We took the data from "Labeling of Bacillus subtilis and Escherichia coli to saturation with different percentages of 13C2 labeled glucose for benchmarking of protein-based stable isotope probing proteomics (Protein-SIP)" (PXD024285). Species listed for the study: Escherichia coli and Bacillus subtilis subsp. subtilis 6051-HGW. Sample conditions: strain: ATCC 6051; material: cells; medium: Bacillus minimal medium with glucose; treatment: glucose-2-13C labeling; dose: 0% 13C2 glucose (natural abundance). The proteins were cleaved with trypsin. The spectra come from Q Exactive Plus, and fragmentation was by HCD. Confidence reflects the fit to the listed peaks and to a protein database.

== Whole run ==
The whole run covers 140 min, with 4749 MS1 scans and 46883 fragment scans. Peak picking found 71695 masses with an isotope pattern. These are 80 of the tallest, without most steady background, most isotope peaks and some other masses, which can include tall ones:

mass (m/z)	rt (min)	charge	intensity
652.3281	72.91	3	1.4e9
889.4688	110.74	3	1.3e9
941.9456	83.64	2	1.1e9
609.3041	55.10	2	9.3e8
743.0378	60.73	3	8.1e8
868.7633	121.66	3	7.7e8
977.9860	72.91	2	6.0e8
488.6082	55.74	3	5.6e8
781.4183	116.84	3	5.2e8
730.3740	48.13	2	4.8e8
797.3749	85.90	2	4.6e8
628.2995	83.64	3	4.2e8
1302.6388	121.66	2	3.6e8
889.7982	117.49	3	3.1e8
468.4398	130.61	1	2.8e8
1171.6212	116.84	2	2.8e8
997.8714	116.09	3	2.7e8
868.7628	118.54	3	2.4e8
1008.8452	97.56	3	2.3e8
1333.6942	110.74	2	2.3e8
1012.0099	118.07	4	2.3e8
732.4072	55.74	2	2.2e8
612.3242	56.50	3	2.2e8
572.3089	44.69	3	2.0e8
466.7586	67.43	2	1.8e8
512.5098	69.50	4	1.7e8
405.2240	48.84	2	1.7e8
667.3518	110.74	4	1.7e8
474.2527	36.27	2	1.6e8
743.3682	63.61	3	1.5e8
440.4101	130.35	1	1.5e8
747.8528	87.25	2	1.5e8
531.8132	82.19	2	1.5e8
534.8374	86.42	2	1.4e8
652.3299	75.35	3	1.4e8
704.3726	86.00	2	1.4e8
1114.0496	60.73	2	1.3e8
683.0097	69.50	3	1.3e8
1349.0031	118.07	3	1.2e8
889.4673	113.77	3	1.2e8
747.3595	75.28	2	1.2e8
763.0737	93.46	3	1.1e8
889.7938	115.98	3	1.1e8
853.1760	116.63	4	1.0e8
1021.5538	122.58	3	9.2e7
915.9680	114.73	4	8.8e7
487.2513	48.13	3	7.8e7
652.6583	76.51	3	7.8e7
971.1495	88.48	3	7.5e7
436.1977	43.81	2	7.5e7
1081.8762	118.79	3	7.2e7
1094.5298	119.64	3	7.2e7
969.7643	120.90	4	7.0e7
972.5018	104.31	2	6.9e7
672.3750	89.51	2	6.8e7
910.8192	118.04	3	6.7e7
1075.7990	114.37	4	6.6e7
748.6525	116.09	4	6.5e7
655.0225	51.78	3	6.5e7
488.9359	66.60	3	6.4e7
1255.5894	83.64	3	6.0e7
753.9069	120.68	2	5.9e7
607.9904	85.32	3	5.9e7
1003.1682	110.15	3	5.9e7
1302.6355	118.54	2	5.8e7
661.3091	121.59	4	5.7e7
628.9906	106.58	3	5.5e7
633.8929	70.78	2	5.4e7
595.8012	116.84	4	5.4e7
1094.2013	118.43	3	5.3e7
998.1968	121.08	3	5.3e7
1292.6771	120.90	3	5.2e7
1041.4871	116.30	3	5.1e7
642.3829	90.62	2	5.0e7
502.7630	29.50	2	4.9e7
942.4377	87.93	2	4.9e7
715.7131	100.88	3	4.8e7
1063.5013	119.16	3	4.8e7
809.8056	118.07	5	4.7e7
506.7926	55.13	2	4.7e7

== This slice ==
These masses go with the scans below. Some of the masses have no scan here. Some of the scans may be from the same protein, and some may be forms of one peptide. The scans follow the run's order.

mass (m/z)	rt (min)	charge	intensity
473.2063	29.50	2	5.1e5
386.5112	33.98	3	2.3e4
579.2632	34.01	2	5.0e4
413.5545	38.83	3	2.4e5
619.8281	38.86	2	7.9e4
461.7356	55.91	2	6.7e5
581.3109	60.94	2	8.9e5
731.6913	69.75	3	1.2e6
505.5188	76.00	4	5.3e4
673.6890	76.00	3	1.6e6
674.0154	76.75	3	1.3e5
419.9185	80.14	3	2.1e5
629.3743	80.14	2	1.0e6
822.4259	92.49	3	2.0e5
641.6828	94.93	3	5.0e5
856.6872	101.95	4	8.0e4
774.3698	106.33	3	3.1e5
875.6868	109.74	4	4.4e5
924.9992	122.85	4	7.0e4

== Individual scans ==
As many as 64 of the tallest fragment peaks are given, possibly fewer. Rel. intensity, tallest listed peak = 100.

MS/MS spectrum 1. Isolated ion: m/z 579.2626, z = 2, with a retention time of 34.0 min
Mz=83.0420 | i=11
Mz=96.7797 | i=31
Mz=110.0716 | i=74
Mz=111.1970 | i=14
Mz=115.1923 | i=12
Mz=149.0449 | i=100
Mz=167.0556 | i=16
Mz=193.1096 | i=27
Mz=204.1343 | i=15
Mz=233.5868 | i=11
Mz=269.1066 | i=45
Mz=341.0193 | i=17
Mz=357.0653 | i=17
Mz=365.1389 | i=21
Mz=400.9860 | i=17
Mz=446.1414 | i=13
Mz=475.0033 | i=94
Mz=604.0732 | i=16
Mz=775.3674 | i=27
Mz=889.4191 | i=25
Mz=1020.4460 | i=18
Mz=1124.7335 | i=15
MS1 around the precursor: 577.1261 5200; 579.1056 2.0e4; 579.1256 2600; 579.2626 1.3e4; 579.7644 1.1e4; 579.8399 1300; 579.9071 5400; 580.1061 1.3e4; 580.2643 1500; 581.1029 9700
Top candidate: HMNPC(cam)GVGTGK
Conf.: strong
What each peak is: 110.07 (H immonium) | 269.11 (b2) | 889.42 (y9) | 365.14 (b3-18) | 204.13 (y2)

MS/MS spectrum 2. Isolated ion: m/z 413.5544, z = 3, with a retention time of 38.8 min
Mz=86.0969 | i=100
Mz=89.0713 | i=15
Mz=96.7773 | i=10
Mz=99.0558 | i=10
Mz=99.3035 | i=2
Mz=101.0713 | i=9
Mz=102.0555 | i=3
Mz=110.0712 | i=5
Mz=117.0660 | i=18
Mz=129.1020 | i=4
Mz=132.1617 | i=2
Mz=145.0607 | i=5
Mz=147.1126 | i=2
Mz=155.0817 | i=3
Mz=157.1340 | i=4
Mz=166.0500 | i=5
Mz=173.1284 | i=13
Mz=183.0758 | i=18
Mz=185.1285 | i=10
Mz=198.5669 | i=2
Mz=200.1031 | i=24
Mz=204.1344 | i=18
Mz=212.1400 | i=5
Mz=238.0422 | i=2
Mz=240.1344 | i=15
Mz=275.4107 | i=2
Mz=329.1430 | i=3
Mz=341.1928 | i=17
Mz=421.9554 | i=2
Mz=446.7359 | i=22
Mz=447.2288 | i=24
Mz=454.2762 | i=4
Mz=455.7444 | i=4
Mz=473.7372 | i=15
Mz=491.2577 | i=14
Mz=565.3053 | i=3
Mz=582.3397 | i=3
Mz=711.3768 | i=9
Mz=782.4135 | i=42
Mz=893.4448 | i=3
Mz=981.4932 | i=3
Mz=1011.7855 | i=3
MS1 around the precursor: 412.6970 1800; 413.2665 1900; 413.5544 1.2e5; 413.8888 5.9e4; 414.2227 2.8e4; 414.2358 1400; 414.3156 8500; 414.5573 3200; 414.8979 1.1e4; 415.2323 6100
Top candidate: GSIAQAEQLHGK
Conf.: very strong
What each peak is: 86.10 (L/I immonium) | 782.41 (y7) | 200.10 (internal-AQ) | 447.23 (y8-17^2) | 446.74 (y8-18^2) | 117.07 (a2) | 204.13 (y2) | 341.19 (y3) | 240.13 (b3-18) | 491.26 (y9^2) | 185.13 (internal-IA) | 101.07 (Q immonium) | 711.38 (y6) | 145.06 (b2) | 110.07 (H immonium) | 157.13 (internal-IA-28) | 455.74 (y8^2) | 129.10 (y1-18) | 454.28 (y4) | 582.34 (y5) | 893.44 (y8-17) | 102.06 (E immonium) | 329.14 (internal-QAE) | 565.31 (y5-17) | 147.11 (y1)

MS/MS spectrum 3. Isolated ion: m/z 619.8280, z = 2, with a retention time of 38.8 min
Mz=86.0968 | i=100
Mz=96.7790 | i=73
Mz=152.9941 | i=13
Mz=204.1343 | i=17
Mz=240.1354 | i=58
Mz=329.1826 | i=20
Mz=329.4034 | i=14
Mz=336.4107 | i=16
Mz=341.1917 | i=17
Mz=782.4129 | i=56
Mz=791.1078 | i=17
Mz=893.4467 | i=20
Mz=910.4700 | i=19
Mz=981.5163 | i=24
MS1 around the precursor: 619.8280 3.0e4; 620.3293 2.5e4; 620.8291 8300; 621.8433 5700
The same neutral mass as scan 2, in a different charge state and at about the same time. Recurring here: scan 2's y2, y3 and y7.
Top candidate: GSIAQAEQLHGK
Conf.: strong
What each peak is: 86.10 (L/I immonium) | 240.14 (b3-18) | 782.41 (y7) | 981.52 (y9) | 329.18 (b4) | 893.45 (y8-17) | 910.47 (y8) | 341.19 (y3) | 204.13 (y2)

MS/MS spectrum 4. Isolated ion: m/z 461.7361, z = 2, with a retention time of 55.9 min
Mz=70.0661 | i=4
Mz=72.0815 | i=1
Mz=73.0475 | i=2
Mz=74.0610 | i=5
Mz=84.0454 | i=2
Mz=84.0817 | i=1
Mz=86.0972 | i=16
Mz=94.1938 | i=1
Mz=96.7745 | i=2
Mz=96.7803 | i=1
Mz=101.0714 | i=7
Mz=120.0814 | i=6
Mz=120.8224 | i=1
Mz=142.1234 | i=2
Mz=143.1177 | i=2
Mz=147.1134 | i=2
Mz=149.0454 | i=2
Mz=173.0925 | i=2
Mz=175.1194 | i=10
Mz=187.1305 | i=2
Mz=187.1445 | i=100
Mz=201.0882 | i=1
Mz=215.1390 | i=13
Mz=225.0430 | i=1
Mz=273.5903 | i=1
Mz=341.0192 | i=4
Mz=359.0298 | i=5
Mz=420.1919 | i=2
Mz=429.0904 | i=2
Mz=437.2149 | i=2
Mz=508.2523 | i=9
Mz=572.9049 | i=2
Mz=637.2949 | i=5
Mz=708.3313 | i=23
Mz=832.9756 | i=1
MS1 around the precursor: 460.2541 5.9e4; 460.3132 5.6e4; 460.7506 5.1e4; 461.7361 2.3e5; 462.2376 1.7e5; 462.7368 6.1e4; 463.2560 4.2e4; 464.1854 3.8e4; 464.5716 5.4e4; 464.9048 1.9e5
Top candidate: TIAEAFDR
Conf.: very strong
What each peak is: 187.14 (a2) | 708.33 (y6) | 86.10 (L/I immonium) | 215.14 (b2) | 175.12 (y1) | 508.25 (y4) | 120.08 (F immonium) | 74.06 (a1) | 637.29 (y5) | 84.05 (E-18 immonium) | 173.09 (internal-AE-28) | 437.21 (y3) | 420.19 (y3-17) | 201.09 (internal-AE)

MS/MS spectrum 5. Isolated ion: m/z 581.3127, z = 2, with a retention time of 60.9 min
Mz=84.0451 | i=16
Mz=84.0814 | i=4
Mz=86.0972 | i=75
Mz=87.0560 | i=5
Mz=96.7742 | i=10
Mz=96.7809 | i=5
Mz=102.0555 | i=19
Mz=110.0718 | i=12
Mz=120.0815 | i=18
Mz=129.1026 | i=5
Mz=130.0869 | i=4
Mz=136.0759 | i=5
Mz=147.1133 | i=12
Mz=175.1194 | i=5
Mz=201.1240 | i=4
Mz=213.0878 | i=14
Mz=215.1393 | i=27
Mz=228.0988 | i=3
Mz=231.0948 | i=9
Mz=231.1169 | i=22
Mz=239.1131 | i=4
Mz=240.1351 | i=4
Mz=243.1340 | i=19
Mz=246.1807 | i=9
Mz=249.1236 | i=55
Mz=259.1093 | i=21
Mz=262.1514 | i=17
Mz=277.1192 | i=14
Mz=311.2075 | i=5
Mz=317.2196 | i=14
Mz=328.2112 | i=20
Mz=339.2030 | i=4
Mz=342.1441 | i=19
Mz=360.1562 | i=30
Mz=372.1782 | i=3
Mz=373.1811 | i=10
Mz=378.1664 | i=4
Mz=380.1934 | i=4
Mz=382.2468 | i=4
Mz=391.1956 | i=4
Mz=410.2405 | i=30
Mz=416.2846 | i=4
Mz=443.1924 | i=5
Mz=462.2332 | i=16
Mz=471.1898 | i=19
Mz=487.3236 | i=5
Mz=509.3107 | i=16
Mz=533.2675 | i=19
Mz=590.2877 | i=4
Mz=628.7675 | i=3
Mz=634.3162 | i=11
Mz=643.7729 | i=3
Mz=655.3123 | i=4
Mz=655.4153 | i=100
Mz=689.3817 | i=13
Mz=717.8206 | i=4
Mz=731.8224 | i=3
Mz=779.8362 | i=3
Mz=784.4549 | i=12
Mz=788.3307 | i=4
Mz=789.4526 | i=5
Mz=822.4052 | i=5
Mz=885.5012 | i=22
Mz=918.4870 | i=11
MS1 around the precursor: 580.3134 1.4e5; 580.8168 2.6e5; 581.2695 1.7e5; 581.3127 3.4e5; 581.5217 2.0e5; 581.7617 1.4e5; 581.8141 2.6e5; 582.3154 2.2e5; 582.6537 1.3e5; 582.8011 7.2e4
Top candidate: EFTEPAAVAVK
Conf.: very strong
What each peak is: 655.42 (y7) | 249.12 (a2) | 360.16 (b3-18) | 410.24 (internal-PAAVA) | 885.50 (y9) | 259.11 (b2-18) | 328.21 (y7^2) | 102.06 (a1) | 120.08 (F immonium) | 509.31 (internal-PAAVAV) | 84.05 (E-18 immonium) | 317.22 (y3) | 277.12 (b2) | 147.11 (y1) | 784.45 (y8) | 246.18 (y2) | 129.10 (y1-18) | 487.32 (y5) | 240.14 (internal-PAA) | 339.20 (internal-PAAV) | 378.17 (b3) | 130.09 (y1-17) | 84.08 (K-17 immonium) | 416.28 (y4)

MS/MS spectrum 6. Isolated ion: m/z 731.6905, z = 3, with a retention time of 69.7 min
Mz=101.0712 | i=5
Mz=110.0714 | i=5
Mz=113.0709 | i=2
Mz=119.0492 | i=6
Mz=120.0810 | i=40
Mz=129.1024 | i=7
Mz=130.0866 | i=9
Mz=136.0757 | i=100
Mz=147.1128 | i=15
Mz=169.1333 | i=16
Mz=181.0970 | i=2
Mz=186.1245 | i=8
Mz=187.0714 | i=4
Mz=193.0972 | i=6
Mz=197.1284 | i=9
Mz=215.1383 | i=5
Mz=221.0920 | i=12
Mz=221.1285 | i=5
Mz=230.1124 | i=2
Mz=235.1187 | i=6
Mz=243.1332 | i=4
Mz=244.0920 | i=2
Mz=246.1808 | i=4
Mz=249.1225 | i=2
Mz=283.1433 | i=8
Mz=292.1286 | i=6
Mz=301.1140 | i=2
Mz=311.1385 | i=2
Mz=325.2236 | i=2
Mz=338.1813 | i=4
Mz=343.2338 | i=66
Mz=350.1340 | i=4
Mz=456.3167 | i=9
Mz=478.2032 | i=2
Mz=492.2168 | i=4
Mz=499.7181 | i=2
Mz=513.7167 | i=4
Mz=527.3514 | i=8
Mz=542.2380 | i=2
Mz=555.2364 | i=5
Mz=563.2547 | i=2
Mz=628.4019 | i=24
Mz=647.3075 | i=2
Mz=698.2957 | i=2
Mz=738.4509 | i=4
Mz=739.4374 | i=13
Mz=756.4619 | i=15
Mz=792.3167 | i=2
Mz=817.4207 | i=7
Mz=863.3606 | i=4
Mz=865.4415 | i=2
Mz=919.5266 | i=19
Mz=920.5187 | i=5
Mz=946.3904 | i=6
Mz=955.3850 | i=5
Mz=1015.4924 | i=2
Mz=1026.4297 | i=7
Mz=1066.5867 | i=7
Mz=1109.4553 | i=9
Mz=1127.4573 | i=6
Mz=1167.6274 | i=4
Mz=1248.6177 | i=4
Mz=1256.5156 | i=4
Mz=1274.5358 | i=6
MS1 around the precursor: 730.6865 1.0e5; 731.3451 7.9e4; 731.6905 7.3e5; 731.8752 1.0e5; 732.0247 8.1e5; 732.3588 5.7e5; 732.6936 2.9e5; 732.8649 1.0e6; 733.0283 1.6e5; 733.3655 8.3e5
Top candidate: YGENPHQEATFYQTALPVK
Conf.: very strong
What each peak is: 136.08 (Y immonium) | 343.23 (y3) | 120.08 (F immonium) | 628.40 (y6) | 919.53 (y8) | 169.13 (internal-PV-28) | 756.46 (y7) | 147.11 (y1) | 739.44 (y7-17) | 221.09 (b2) | 456.32 (y4) | 197.13 (internal-PV) | 130.09 (y1-17) | 1109.46 (b10-18) | 283.14 (internal-FY-28) | 527.35 (y5) | 129.10 (y1-18) | 1066.59 (y9) | 1026.43 (b9) | 1127.46 (b10) | 193.10 (a2) | 292.13 (internal-YQ) | 235.12 (internal-PH) | 1274.54 (b11) | 955.39 (b8) | 555.24 (b10-18^2) | 221.13 (internal-TF-28) | 101.07 (Q immonium) | 110.07 (H immonium) | 246.18 (y2) | 1256.52 (b11-18) | 350.13 (b3) | 492.22 (internal-PHQE) | 187.07 (internal-GE) | 738.45 (y7-18) | 1167.63 (y10) | 513.72 (b9^2) | 244.09 (internal-EN) | 249.12 (internal-TF) | 230.11 (internal-QT) | 325.22 (y3-18) | 478.20 (b8^2) | 301.11 (internal-GEN) | 865.44 (y15^2) | 698.30 (b6) | 563.25 (internal-PHQEA) | 1015.49 (y18^2) | 311.14 (internal-FY)

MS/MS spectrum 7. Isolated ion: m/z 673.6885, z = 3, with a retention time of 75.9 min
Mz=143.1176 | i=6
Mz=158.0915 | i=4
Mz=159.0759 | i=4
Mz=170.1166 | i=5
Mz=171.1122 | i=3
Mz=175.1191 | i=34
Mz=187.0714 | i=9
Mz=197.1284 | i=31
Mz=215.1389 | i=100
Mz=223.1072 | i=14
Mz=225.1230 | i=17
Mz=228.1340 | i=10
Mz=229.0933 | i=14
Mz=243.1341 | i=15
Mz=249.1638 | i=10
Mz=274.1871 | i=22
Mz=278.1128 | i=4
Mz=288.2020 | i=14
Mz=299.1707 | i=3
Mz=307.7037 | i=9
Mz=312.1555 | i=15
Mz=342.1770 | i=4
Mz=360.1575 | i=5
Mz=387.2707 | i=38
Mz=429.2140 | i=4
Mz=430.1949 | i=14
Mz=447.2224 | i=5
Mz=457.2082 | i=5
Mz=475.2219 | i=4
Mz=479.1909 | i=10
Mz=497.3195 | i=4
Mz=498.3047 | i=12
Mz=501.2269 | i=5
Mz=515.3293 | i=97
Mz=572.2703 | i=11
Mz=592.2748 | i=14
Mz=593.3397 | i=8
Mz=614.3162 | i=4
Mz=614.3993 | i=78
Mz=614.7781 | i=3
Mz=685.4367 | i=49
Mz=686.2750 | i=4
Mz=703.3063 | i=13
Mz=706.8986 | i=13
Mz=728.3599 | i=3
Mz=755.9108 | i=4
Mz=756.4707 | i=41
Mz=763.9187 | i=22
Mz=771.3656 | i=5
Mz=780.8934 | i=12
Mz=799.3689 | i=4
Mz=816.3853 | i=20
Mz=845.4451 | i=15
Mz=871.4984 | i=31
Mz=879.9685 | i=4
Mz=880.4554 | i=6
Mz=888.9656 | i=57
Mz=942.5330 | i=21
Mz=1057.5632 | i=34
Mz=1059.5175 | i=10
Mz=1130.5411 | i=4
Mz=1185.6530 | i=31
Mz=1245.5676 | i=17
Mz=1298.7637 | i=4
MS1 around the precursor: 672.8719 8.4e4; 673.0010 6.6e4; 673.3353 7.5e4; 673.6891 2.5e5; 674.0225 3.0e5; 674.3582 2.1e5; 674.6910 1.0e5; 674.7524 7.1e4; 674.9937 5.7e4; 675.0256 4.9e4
Top candidate: ELSYNNIKDADAAVQIVR
Conf.: very strong
What each peak is: 215.14 (a2) | 515.33 (y4) | 614.40 (y5) | 888.97 (y16^2) | 685.44 (y6) | 756.47 (y7) | 387.27 (y3) | 175.12 (y1) | 1057.56 (y10) | 871.50 (y8) | 1185.65 (y11) | 763.92 (y14^2) | 274.19 (y2) | 942.53 (y9) | 816.39 (b7-18) | 1245.57 (b11-18) | 225.12 (b2-18) | 243.13 (b2) | 312.16 (b3-18) | 845.45 (y15^2) | 229.09 (internal-NN) | 430.19 (internal-KDAD) | 706.90 (y13^2) | 703.31 (b6-18) | 498.30 (y4-17) | 1059.52 (b9-18) | 228.13 (internal-NI) | 479.19 (internal-SYNN) | 187.07 (internal-DA) | 307.70 (y5^2) | 593.34 (y11^2) | 880.46 (y16-17^2) | 143.12 (internal-AV-28) | 342.18 (internal-NNI) | 278.11 (internal-YN) | 879.97 (y16-18^2) | 159.08 (internal-DA-28) | 158.09 (y1-17) | 475.22 (b4-18) | 497.32 (y4-18) | 1130.54 (b10-18) | 171.11 (internal-AV) | 299.17 (internal-AVQ)

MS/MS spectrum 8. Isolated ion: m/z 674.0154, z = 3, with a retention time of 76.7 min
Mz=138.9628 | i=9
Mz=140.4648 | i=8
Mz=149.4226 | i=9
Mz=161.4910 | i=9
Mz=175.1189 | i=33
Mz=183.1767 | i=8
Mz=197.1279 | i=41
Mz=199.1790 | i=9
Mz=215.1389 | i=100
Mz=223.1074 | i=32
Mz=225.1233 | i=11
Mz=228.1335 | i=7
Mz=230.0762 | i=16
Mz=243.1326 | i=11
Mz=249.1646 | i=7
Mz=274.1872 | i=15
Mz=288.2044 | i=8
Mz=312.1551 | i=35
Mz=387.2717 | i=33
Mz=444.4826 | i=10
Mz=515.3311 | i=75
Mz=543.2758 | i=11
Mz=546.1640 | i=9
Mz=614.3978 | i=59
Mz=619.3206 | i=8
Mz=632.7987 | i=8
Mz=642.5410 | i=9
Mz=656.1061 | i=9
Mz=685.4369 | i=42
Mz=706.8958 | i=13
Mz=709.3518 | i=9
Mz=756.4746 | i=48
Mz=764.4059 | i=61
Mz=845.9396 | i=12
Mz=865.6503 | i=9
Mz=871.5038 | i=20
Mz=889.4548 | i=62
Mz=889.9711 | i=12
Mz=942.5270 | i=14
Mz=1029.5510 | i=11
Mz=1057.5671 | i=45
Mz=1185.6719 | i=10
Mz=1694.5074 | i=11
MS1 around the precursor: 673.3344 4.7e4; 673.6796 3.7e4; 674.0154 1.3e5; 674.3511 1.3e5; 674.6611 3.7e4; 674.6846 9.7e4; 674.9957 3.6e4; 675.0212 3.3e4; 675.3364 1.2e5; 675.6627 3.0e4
Relative to scan 7, this peptide measures about 0.98 Da heavier. The peaks in common include scan 7's y5, y6, y7, y8, y9, y10, y11 and y13^2. Moved by the same mass, divided by the ion's charge: scan 7's y14^2 to 764.41, y15^2 to 845.94, y16^2 to 889.45.
Top candidate: ELSYN(deam)NIKDADAAVQIVR
Conf.: strong
What each peak is: 215.14 (a2) | 515.33 (y4) | 889.45 (y16^2) | 764.41 (y14^2) | 614.40 (y5) | 756.47 (y7) | 1057.57 (y10) | 685.44 (y6) | 312.16 (b3-18) | 387.27 (y3) | 175.12 (y1) | 871.50 (y8) | 230.08 (internal-N(deam)N) | 274.19 (y2) | 942.53 (y9) | 706.90 (y13^2) | 845.94 (y15^2) | 225.12 (b2-18) | 243.13 (b2) | 1185.67 (y11) | 632.80 (b11^2) | 228.13 (internal-NI)

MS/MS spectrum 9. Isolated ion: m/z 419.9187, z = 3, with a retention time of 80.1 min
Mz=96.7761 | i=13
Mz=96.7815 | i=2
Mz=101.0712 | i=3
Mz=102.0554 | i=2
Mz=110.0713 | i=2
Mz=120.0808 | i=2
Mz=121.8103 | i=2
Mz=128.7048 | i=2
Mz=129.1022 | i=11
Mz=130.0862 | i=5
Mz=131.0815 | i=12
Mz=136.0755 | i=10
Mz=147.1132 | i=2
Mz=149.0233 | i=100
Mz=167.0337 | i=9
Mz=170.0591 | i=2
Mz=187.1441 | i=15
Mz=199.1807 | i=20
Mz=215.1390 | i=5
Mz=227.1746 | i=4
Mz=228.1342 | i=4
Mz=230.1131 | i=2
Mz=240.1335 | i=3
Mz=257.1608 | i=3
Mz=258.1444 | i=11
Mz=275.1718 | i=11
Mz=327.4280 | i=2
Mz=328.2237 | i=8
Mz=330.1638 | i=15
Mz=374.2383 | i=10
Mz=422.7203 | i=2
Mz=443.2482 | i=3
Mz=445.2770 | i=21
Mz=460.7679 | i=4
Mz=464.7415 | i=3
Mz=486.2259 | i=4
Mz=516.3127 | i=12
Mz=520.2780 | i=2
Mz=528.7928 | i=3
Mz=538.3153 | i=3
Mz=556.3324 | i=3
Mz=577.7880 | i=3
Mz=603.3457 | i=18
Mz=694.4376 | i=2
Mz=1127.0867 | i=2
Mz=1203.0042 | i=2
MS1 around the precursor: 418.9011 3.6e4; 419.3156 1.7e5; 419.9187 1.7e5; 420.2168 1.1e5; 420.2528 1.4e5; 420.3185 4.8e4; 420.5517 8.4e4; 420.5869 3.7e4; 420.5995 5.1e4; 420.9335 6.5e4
Top candidate: LLTLDVSAAVQK
Conf.: very strong
What each peak is: 445.28 (y4) | 199.18 (a2) | 603.35 (y6) | 330.16 (internal-TLD) | 516.31 (y5) | 275.17 (y2) | 258.14 (y2-17) | 129.10 (y1-18) | 374.24 (y3) | 328.22 (b3) | 130.09 (y1-17) | 227.17 (b2) | 556.33 (b5) | 257.16 (y2-18) | 538.32 (b5-18) | 101.07 (Q immonium) | 443.25 (internal-LTLD) | 147.11 (y1) | 230.11 (internal-SAA)

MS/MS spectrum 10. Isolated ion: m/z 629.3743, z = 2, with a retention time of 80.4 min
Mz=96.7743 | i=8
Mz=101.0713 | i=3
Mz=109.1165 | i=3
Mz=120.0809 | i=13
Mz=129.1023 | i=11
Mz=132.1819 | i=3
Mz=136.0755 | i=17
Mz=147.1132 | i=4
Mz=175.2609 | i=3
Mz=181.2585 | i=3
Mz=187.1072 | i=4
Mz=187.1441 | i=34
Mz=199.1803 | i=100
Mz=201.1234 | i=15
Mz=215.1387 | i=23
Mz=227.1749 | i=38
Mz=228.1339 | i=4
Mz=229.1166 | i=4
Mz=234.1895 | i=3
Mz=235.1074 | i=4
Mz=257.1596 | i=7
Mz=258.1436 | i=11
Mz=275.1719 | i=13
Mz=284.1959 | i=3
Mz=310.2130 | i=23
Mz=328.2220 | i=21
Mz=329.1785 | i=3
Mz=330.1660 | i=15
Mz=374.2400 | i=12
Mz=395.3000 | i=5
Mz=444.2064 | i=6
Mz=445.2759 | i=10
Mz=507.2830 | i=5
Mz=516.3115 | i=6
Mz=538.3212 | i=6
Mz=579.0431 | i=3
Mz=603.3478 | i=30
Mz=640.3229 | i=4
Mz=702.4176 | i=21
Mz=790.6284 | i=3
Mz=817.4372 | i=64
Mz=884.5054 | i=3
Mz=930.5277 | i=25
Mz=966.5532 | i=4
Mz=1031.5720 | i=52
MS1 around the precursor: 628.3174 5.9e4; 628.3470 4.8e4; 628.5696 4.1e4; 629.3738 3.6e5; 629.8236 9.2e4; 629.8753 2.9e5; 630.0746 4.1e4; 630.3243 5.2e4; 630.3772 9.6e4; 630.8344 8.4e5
Same neutral mass as scan 9, at another charge and at about the same time. The peaks in common include that scan's b2, b3, y1, y2, y3, y4, y5 and y6.
Top candidate: LLTLDVSAAVQK
Conf.: very strong
What each peak is: 199.18 (a2) | 817.44 (y8) | 1031.57 (y10) | 227.17 (b2) | 187.14 (internal-LT-28) | 603.35 (y6) | 930.53 (y9) | 310.21 (b3-18) | 215.14 (internal-LT) | 702.42 (y7) | 328.22 (b3) | 330.17 (internal-TLD) | 201.12 (internal-LD-28) | 275.17 (y2) | 374.24 (y3) | 258.14 (y2-17) | 129.10 (y1-18) | 445.28 (y4) | 257.16 (y2-18) | 516.31 (y5) | 538.32 (b5-18) | 507.28 (y10-18^2) | 147.11 (y1) | 228.13 (internal-VQ) | 229.12 (internal-LD) | 187.11 (internal-VS) | 101.07 (Q immonium) | 884.51 (b9)

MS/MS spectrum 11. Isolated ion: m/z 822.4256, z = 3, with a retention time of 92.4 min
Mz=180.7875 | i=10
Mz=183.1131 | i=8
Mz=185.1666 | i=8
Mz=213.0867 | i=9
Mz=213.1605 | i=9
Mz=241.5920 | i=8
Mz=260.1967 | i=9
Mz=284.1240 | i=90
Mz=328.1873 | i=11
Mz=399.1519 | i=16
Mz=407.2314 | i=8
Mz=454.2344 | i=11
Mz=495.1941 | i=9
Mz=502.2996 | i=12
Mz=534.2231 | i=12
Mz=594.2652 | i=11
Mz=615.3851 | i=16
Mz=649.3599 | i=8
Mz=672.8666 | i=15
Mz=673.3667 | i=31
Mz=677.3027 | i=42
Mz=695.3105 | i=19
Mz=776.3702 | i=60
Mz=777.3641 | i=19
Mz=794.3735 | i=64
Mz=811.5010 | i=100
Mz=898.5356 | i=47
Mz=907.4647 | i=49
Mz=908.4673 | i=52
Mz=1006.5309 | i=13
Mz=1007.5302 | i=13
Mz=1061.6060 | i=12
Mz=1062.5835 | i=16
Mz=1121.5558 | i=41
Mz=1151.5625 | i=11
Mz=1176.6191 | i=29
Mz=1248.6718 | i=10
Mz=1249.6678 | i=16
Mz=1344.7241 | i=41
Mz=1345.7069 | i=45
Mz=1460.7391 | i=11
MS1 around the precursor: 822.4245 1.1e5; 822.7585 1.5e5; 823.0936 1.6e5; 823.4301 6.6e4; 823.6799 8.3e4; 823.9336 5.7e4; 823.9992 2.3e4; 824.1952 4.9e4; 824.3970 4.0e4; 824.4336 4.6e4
Top candidate: NHQDVTVIVDPADYSPVLNQIK
Conf.: very strong
What each peak is: 811.50 (y7) | 284.12 (internal-DPA) | 794.37 (b7) | 776.37 (b7-18) | 908.47 (b8+i) | 907.46 (b8) | 898.54 (y8) | 677.30 (b6-18) | 1344.72 (y12) | 1121.56 (b10) | 1176.62 (y10) | 695.31 (b6) | 777.36 (b7-17) | 399.15 (internal-DPAD) | 615.39 (y5) | 672.87 (y12^2) | 1007.53 (b9+i) | 1006.53 (b9) | 1061.61 (y9) | 534.22 (internal-PADYS) | 502.30 (y4) | 594.27 (b5) | 1151.56 (b21-17^2) | 454.23 (b8^2) | 328.19 (internal-IVD) | 495.19 (b4) | 213.09 (internal-DP) | 213.16 (internal-VI) | 260.20 (y2) | 185.17 (internal-VI-28)

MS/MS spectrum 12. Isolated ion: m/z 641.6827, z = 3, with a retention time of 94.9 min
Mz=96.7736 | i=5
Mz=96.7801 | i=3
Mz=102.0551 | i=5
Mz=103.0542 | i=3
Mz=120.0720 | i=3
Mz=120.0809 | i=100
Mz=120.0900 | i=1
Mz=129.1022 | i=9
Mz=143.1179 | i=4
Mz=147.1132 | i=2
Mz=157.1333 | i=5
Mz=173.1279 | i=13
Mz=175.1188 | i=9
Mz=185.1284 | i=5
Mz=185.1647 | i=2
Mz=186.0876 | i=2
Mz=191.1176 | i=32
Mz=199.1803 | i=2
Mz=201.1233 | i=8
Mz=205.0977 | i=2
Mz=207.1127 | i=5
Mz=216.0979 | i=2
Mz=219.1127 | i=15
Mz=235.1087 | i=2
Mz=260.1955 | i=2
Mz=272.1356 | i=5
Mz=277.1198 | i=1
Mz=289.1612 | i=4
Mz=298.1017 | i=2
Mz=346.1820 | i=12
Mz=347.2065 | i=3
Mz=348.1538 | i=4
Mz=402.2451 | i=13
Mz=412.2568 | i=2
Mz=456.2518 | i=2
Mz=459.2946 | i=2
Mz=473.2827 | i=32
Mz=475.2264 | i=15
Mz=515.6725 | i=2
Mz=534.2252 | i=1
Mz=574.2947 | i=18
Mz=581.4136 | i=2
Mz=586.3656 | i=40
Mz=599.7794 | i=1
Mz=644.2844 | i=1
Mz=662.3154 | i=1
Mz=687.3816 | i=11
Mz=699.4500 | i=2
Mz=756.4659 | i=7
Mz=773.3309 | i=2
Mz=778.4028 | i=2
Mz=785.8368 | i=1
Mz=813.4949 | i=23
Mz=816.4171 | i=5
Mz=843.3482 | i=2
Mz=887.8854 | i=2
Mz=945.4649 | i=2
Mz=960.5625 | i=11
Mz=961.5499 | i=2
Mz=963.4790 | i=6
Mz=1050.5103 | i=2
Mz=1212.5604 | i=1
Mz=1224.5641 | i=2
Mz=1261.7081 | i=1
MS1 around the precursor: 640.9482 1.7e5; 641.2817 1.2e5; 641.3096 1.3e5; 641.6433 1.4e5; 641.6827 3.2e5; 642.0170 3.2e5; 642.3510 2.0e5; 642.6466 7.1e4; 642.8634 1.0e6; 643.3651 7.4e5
Top candidate: AFEADKTSIFGGIIALNR
Conf.: very strong
What each peak is: 120.08 (F immonium) | 586.37 (y5) | 473.28 (y4) | 191.12 (a2) | 813.49 (y8) | 219.11 (b2) | 173.13 (internal-SI-28) | 402.25 (y3) | 960.56 (y9) | 175.12 (y1) | 201.12 (internal-SI) | 756.47 (y7) | 963.48 (b9) | 185.13 (internal-IA) | 102.06 (E immonium) | 272.14 (y2-17) | 157.13 (internal-IA-28) | 289.16 (y2) | 348.15 (b3) | 945.46 (b9-18) | 699.45 (y6) | 456.25 (y4-17) | 205.10 (internal-FG) | 412.26 (internal-IALN) | 662.32 (b6) | 277.12 (internal-FE)

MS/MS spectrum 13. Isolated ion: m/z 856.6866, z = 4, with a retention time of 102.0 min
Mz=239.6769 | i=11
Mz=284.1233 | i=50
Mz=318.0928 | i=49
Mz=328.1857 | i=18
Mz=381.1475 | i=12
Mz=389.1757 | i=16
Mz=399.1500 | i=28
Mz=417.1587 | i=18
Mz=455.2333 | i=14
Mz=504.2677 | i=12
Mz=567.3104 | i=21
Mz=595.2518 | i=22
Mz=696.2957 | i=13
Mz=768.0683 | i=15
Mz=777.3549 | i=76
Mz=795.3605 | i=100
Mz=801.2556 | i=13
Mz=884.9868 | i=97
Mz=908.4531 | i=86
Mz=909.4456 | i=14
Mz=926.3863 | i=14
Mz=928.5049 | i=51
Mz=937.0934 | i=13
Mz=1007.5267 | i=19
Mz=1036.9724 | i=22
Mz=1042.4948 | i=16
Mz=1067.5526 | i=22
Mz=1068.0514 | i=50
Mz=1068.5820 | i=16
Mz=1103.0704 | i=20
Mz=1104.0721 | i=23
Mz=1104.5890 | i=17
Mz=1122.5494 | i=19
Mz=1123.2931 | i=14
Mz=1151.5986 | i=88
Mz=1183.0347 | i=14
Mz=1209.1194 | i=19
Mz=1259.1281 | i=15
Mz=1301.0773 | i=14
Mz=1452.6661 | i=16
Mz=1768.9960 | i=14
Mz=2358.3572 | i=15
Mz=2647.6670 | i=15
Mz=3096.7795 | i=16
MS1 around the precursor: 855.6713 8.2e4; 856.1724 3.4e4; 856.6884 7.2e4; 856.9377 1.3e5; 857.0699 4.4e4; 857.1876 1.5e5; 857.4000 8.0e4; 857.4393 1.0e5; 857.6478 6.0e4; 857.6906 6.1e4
Top candidate: N(deam)HQDVTVIVDPADYSPVLNQIKEEGSVSLQK
Conf.: moderate
What each peak is: 795.36 (b7) | 884.99 (y16^2) | 1151.60 (y21^2) | 908.45 (b8) | 777.35 (b7-18) | 928.50 (y17^2) | 1068.05 (y19^2+i) | 284.12 (internal-DPA) | 399.15 (internal-DPAD) | 1067.55 (y19^2) | 595.25 (b5) | 1103.07 (y20^2) | 1122.55 (b10) | 1007.53 (b9) | 1209.12 (y22^2) | 328.19 (internal-IVD) | 1104.59 (y10) | 389.18 (b7-18^2) | 768.07 (y21^3) | 1769.00 (y16) | 696.30 (b6) | 381.15 (b3) | 504.27 (b9^2)

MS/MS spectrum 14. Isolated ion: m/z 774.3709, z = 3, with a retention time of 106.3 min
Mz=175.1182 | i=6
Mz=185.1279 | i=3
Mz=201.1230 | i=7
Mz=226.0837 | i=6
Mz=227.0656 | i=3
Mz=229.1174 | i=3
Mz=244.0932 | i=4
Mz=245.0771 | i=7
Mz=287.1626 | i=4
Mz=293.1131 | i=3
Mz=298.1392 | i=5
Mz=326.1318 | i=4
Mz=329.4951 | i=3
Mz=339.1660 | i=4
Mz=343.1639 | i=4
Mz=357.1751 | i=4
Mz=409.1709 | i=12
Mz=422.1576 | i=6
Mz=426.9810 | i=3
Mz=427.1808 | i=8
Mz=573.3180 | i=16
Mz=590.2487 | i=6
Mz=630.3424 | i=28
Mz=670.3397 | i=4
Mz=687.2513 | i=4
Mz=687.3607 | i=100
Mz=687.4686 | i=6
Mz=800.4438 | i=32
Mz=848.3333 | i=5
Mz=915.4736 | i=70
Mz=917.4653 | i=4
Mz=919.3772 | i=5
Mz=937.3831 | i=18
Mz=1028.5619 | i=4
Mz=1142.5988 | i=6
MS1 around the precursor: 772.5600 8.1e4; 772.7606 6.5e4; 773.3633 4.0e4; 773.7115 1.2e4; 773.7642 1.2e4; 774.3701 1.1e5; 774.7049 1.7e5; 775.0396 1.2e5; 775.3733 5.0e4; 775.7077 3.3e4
Top candidate: EDVTYEEAIENIDIGGPGMLR
Conf.: very strong
What each peak is: 687.36 (y7) | 915.47 (y9) | 800.44 (y8) | 630.34 (y6) | 937.38 (b8) | 573.32 (y5) | 427.18 (b4-18) | 245.08 (b2) | 201.12 (internal-VT) | 1142.60 (y11) | 226.08 (internal-EN-18) | 590.25 (b5-18) | 175.12 (y1) | 422.16 (internal-YEE) | 919.38 (b8-18) | 848.33 (b7-18) | 670.34 (y7-17) | 326.13 (b3-18) | 343.16 (internal-NID) | 287.16 (y5^2) | 1028.56 (y10) | 357.18 (internal-IEN) | 244.09 (internal-EN) | 339.17 (internal-IEN-18) | 293.11 (internal-YE) | 185.13 (internal-AI) | 227.07 (b2-18) | 229.12 (internal-ID)

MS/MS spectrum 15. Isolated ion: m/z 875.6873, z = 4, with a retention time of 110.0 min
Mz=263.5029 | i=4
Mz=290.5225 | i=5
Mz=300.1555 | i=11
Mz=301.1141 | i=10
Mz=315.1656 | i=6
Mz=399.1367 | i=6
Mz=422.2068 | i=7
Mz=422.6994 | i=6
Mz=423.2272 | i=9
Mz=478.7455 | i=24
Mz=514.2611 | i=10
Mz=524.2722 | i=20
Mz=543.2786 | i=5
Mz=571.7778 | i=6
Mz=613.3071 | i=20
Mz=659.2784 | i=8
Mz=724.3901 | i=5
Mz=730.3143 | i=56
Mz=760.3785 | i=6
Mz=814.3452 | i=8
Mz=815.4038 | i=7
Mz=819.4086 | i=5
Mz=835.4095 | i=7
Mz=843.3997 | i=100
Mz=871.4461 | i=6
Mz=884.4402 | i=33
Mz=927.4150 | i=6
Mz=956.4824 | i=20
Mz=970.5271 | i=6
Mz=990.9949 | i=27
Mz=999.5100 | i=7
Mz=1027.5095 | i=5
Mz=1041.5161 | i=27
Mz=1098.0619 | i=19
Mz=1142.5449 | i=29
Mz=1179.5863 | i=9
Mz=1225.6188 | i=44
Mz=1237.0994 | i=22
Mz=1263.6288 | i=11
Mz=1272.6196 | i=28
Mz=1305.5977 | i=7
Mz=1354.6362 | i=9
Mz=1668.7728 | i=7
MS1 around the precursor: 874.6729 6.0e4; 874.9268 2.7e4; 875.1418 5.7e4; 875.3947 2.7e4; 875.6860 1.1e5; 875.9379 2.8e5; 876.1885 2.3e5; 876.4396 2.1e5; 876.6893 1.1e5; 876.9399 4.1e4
Top candidate: HTAAYDALIADYLTNVVGEKEPEQFTVTFEK
Conf.: very strong
What each peak is: 843.40 (b8) | 730.31 (b7) | 1225.62 (y10) | 884.44 (y15^2) | 1142.54 (b11) | 1272.62 (y22^2) | 1041.52 (y18^2) | 990.99 (y17^2) | 478.75 (b9^2) | 1237.10 (y21^2) | 524.27 (y4) | 613.31 (y10^2) | 956.48 (b9) | 1098.06 (y19^2) | 300.16 (internal-DAL) | 1263.63 (y22-18^2) | 514.26 (b10^2) | 1354.64 (y11) | 423.23 (y3) | 1179.59 (y20^2) | 659.28 (b6) | 422.21 (b8^2) | 1668.77 (b30-17^2) | 1305.60 (b12) | 999.51 (y8) | 815.40 (a8) | 760.38 (b14^2) | 315.17 (internal-TNV) | 871.45 (y7) | 571.78 (b11^2) | 1027.51 (b10) | 724.39 (y6)

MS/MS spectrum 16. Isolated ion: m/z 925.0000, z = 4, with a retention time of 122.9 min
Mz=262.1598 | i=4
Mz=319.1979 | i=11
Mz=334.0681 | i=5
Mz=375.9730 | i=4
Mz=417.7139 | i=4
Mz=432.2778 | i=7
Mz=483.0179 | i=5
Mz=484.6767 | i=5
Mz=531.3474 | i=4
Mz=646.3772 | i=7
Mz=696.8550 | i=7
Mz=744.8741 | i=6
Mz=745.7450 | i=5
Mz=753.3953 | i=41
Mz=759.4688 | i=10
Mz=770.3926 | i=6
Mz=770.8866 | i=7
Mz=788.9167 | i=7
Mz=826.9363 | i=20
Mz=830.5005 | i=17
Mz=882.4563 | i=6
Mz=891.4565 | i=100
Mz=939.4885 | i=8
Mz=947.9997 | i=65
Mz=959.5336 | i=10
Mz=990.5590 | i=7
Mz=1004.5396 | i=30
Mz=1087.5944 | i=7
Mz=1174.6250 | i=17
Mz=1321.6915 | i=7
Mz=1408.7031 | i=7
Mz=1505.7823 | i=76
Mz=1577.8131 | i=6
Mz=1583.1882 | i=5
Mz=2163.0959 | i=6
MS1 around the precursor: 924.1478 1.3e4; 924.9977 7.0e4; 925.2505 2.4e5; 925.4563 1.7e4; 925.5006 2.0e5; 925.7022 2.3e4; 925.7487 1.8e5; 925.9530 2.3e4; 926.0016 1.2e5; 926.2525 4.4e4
Top candidate: EVDKATAEALHNIFLEIIIAPSFSQEALDVLTAK
Conf.: very strong
What each peak is: 891.46 (b16^2) | 1505.78 (y14) | 948.00 (b17^2) | 753.40 (y14^2) | 1004.54 (b18^2) | 826.94 (b15^2) | 830.50 (y8) | 1174.63 (y11) | 319.20 (y3) | 759.47 (y7) | 959.53 (y9) | 939.49 (b17-17^2) | 1321.69 (y12) | 696.86 (b13^2) | 788.92 (y15^2) | 1087.59 (y10) | 432.28 (y4) | 646.38 (y6) | 744.87 (y14-17^2) | 882.46 (b16-18^2) | 770.39 (b14^2) | 531.35 (y5)

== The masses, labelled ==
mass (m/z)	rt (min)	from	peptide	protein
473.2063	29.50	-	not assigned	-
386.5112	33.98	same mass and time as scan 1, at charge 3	HMNPC(cam)GVGTGK	purH
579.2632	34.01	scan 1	HMNPC(cam)GVGTGK	purH
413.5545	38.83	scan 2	GSIAQAEQLHGK	purH
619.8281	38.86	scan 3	GSIAQAEQLHGK	purH
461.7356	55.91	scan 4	TIAEAFDR	purH
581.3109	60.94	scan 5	EFTEPAAVAVK	purH
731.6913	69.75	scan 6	YGENPHQEATFYQTALPVK	purH
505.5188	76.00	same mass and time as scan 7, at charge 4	ELSYNNIKDADAAVQIVR	purH
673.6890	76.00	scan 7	ELSYNNIKDADAAVQIVR	purH
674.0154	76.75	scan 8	ELSYN(deam)NIKDADAAVQIVR	purH
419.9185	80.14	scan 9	LLTLDVSAAVQK	purH
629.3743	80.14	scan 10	LLTLDVSAAVQK	purH
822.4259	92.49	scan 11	NHQDVTVIVDPADYSPVLNQIK	purH
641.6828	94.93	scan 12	AFEADKTSIFGGIIALNR	purH
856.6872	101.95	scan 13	N(deam)HQDVTVIVDPADYSPVLNQIKEEGSVSLQK (uncertain)	purH, if the peptide is right
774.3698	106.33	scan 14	EDVTYEEAIENIDIGGPGMLR	purH
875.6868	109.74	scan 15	HTAAYDALIADYLTNVVGEKEPEQFTVTFEK	purH
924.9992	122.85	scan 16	EVDKATAEALHNIFLEIIIAPSFSQEALDVLTAK	purH

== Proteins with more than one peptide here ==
- Scans 1, 2, 3, 4, 5, 6, 7, 8, 9, 10, 11, 12, 14, 15 and 16: 12 peptides of Bifunctional purine biosynthesis protein PurH (purH, P12048). These scans cover residues 113-133, 138-159, 179-209, 215-345 and 350-361 of its 512 residues. Scan 13 may belong here too.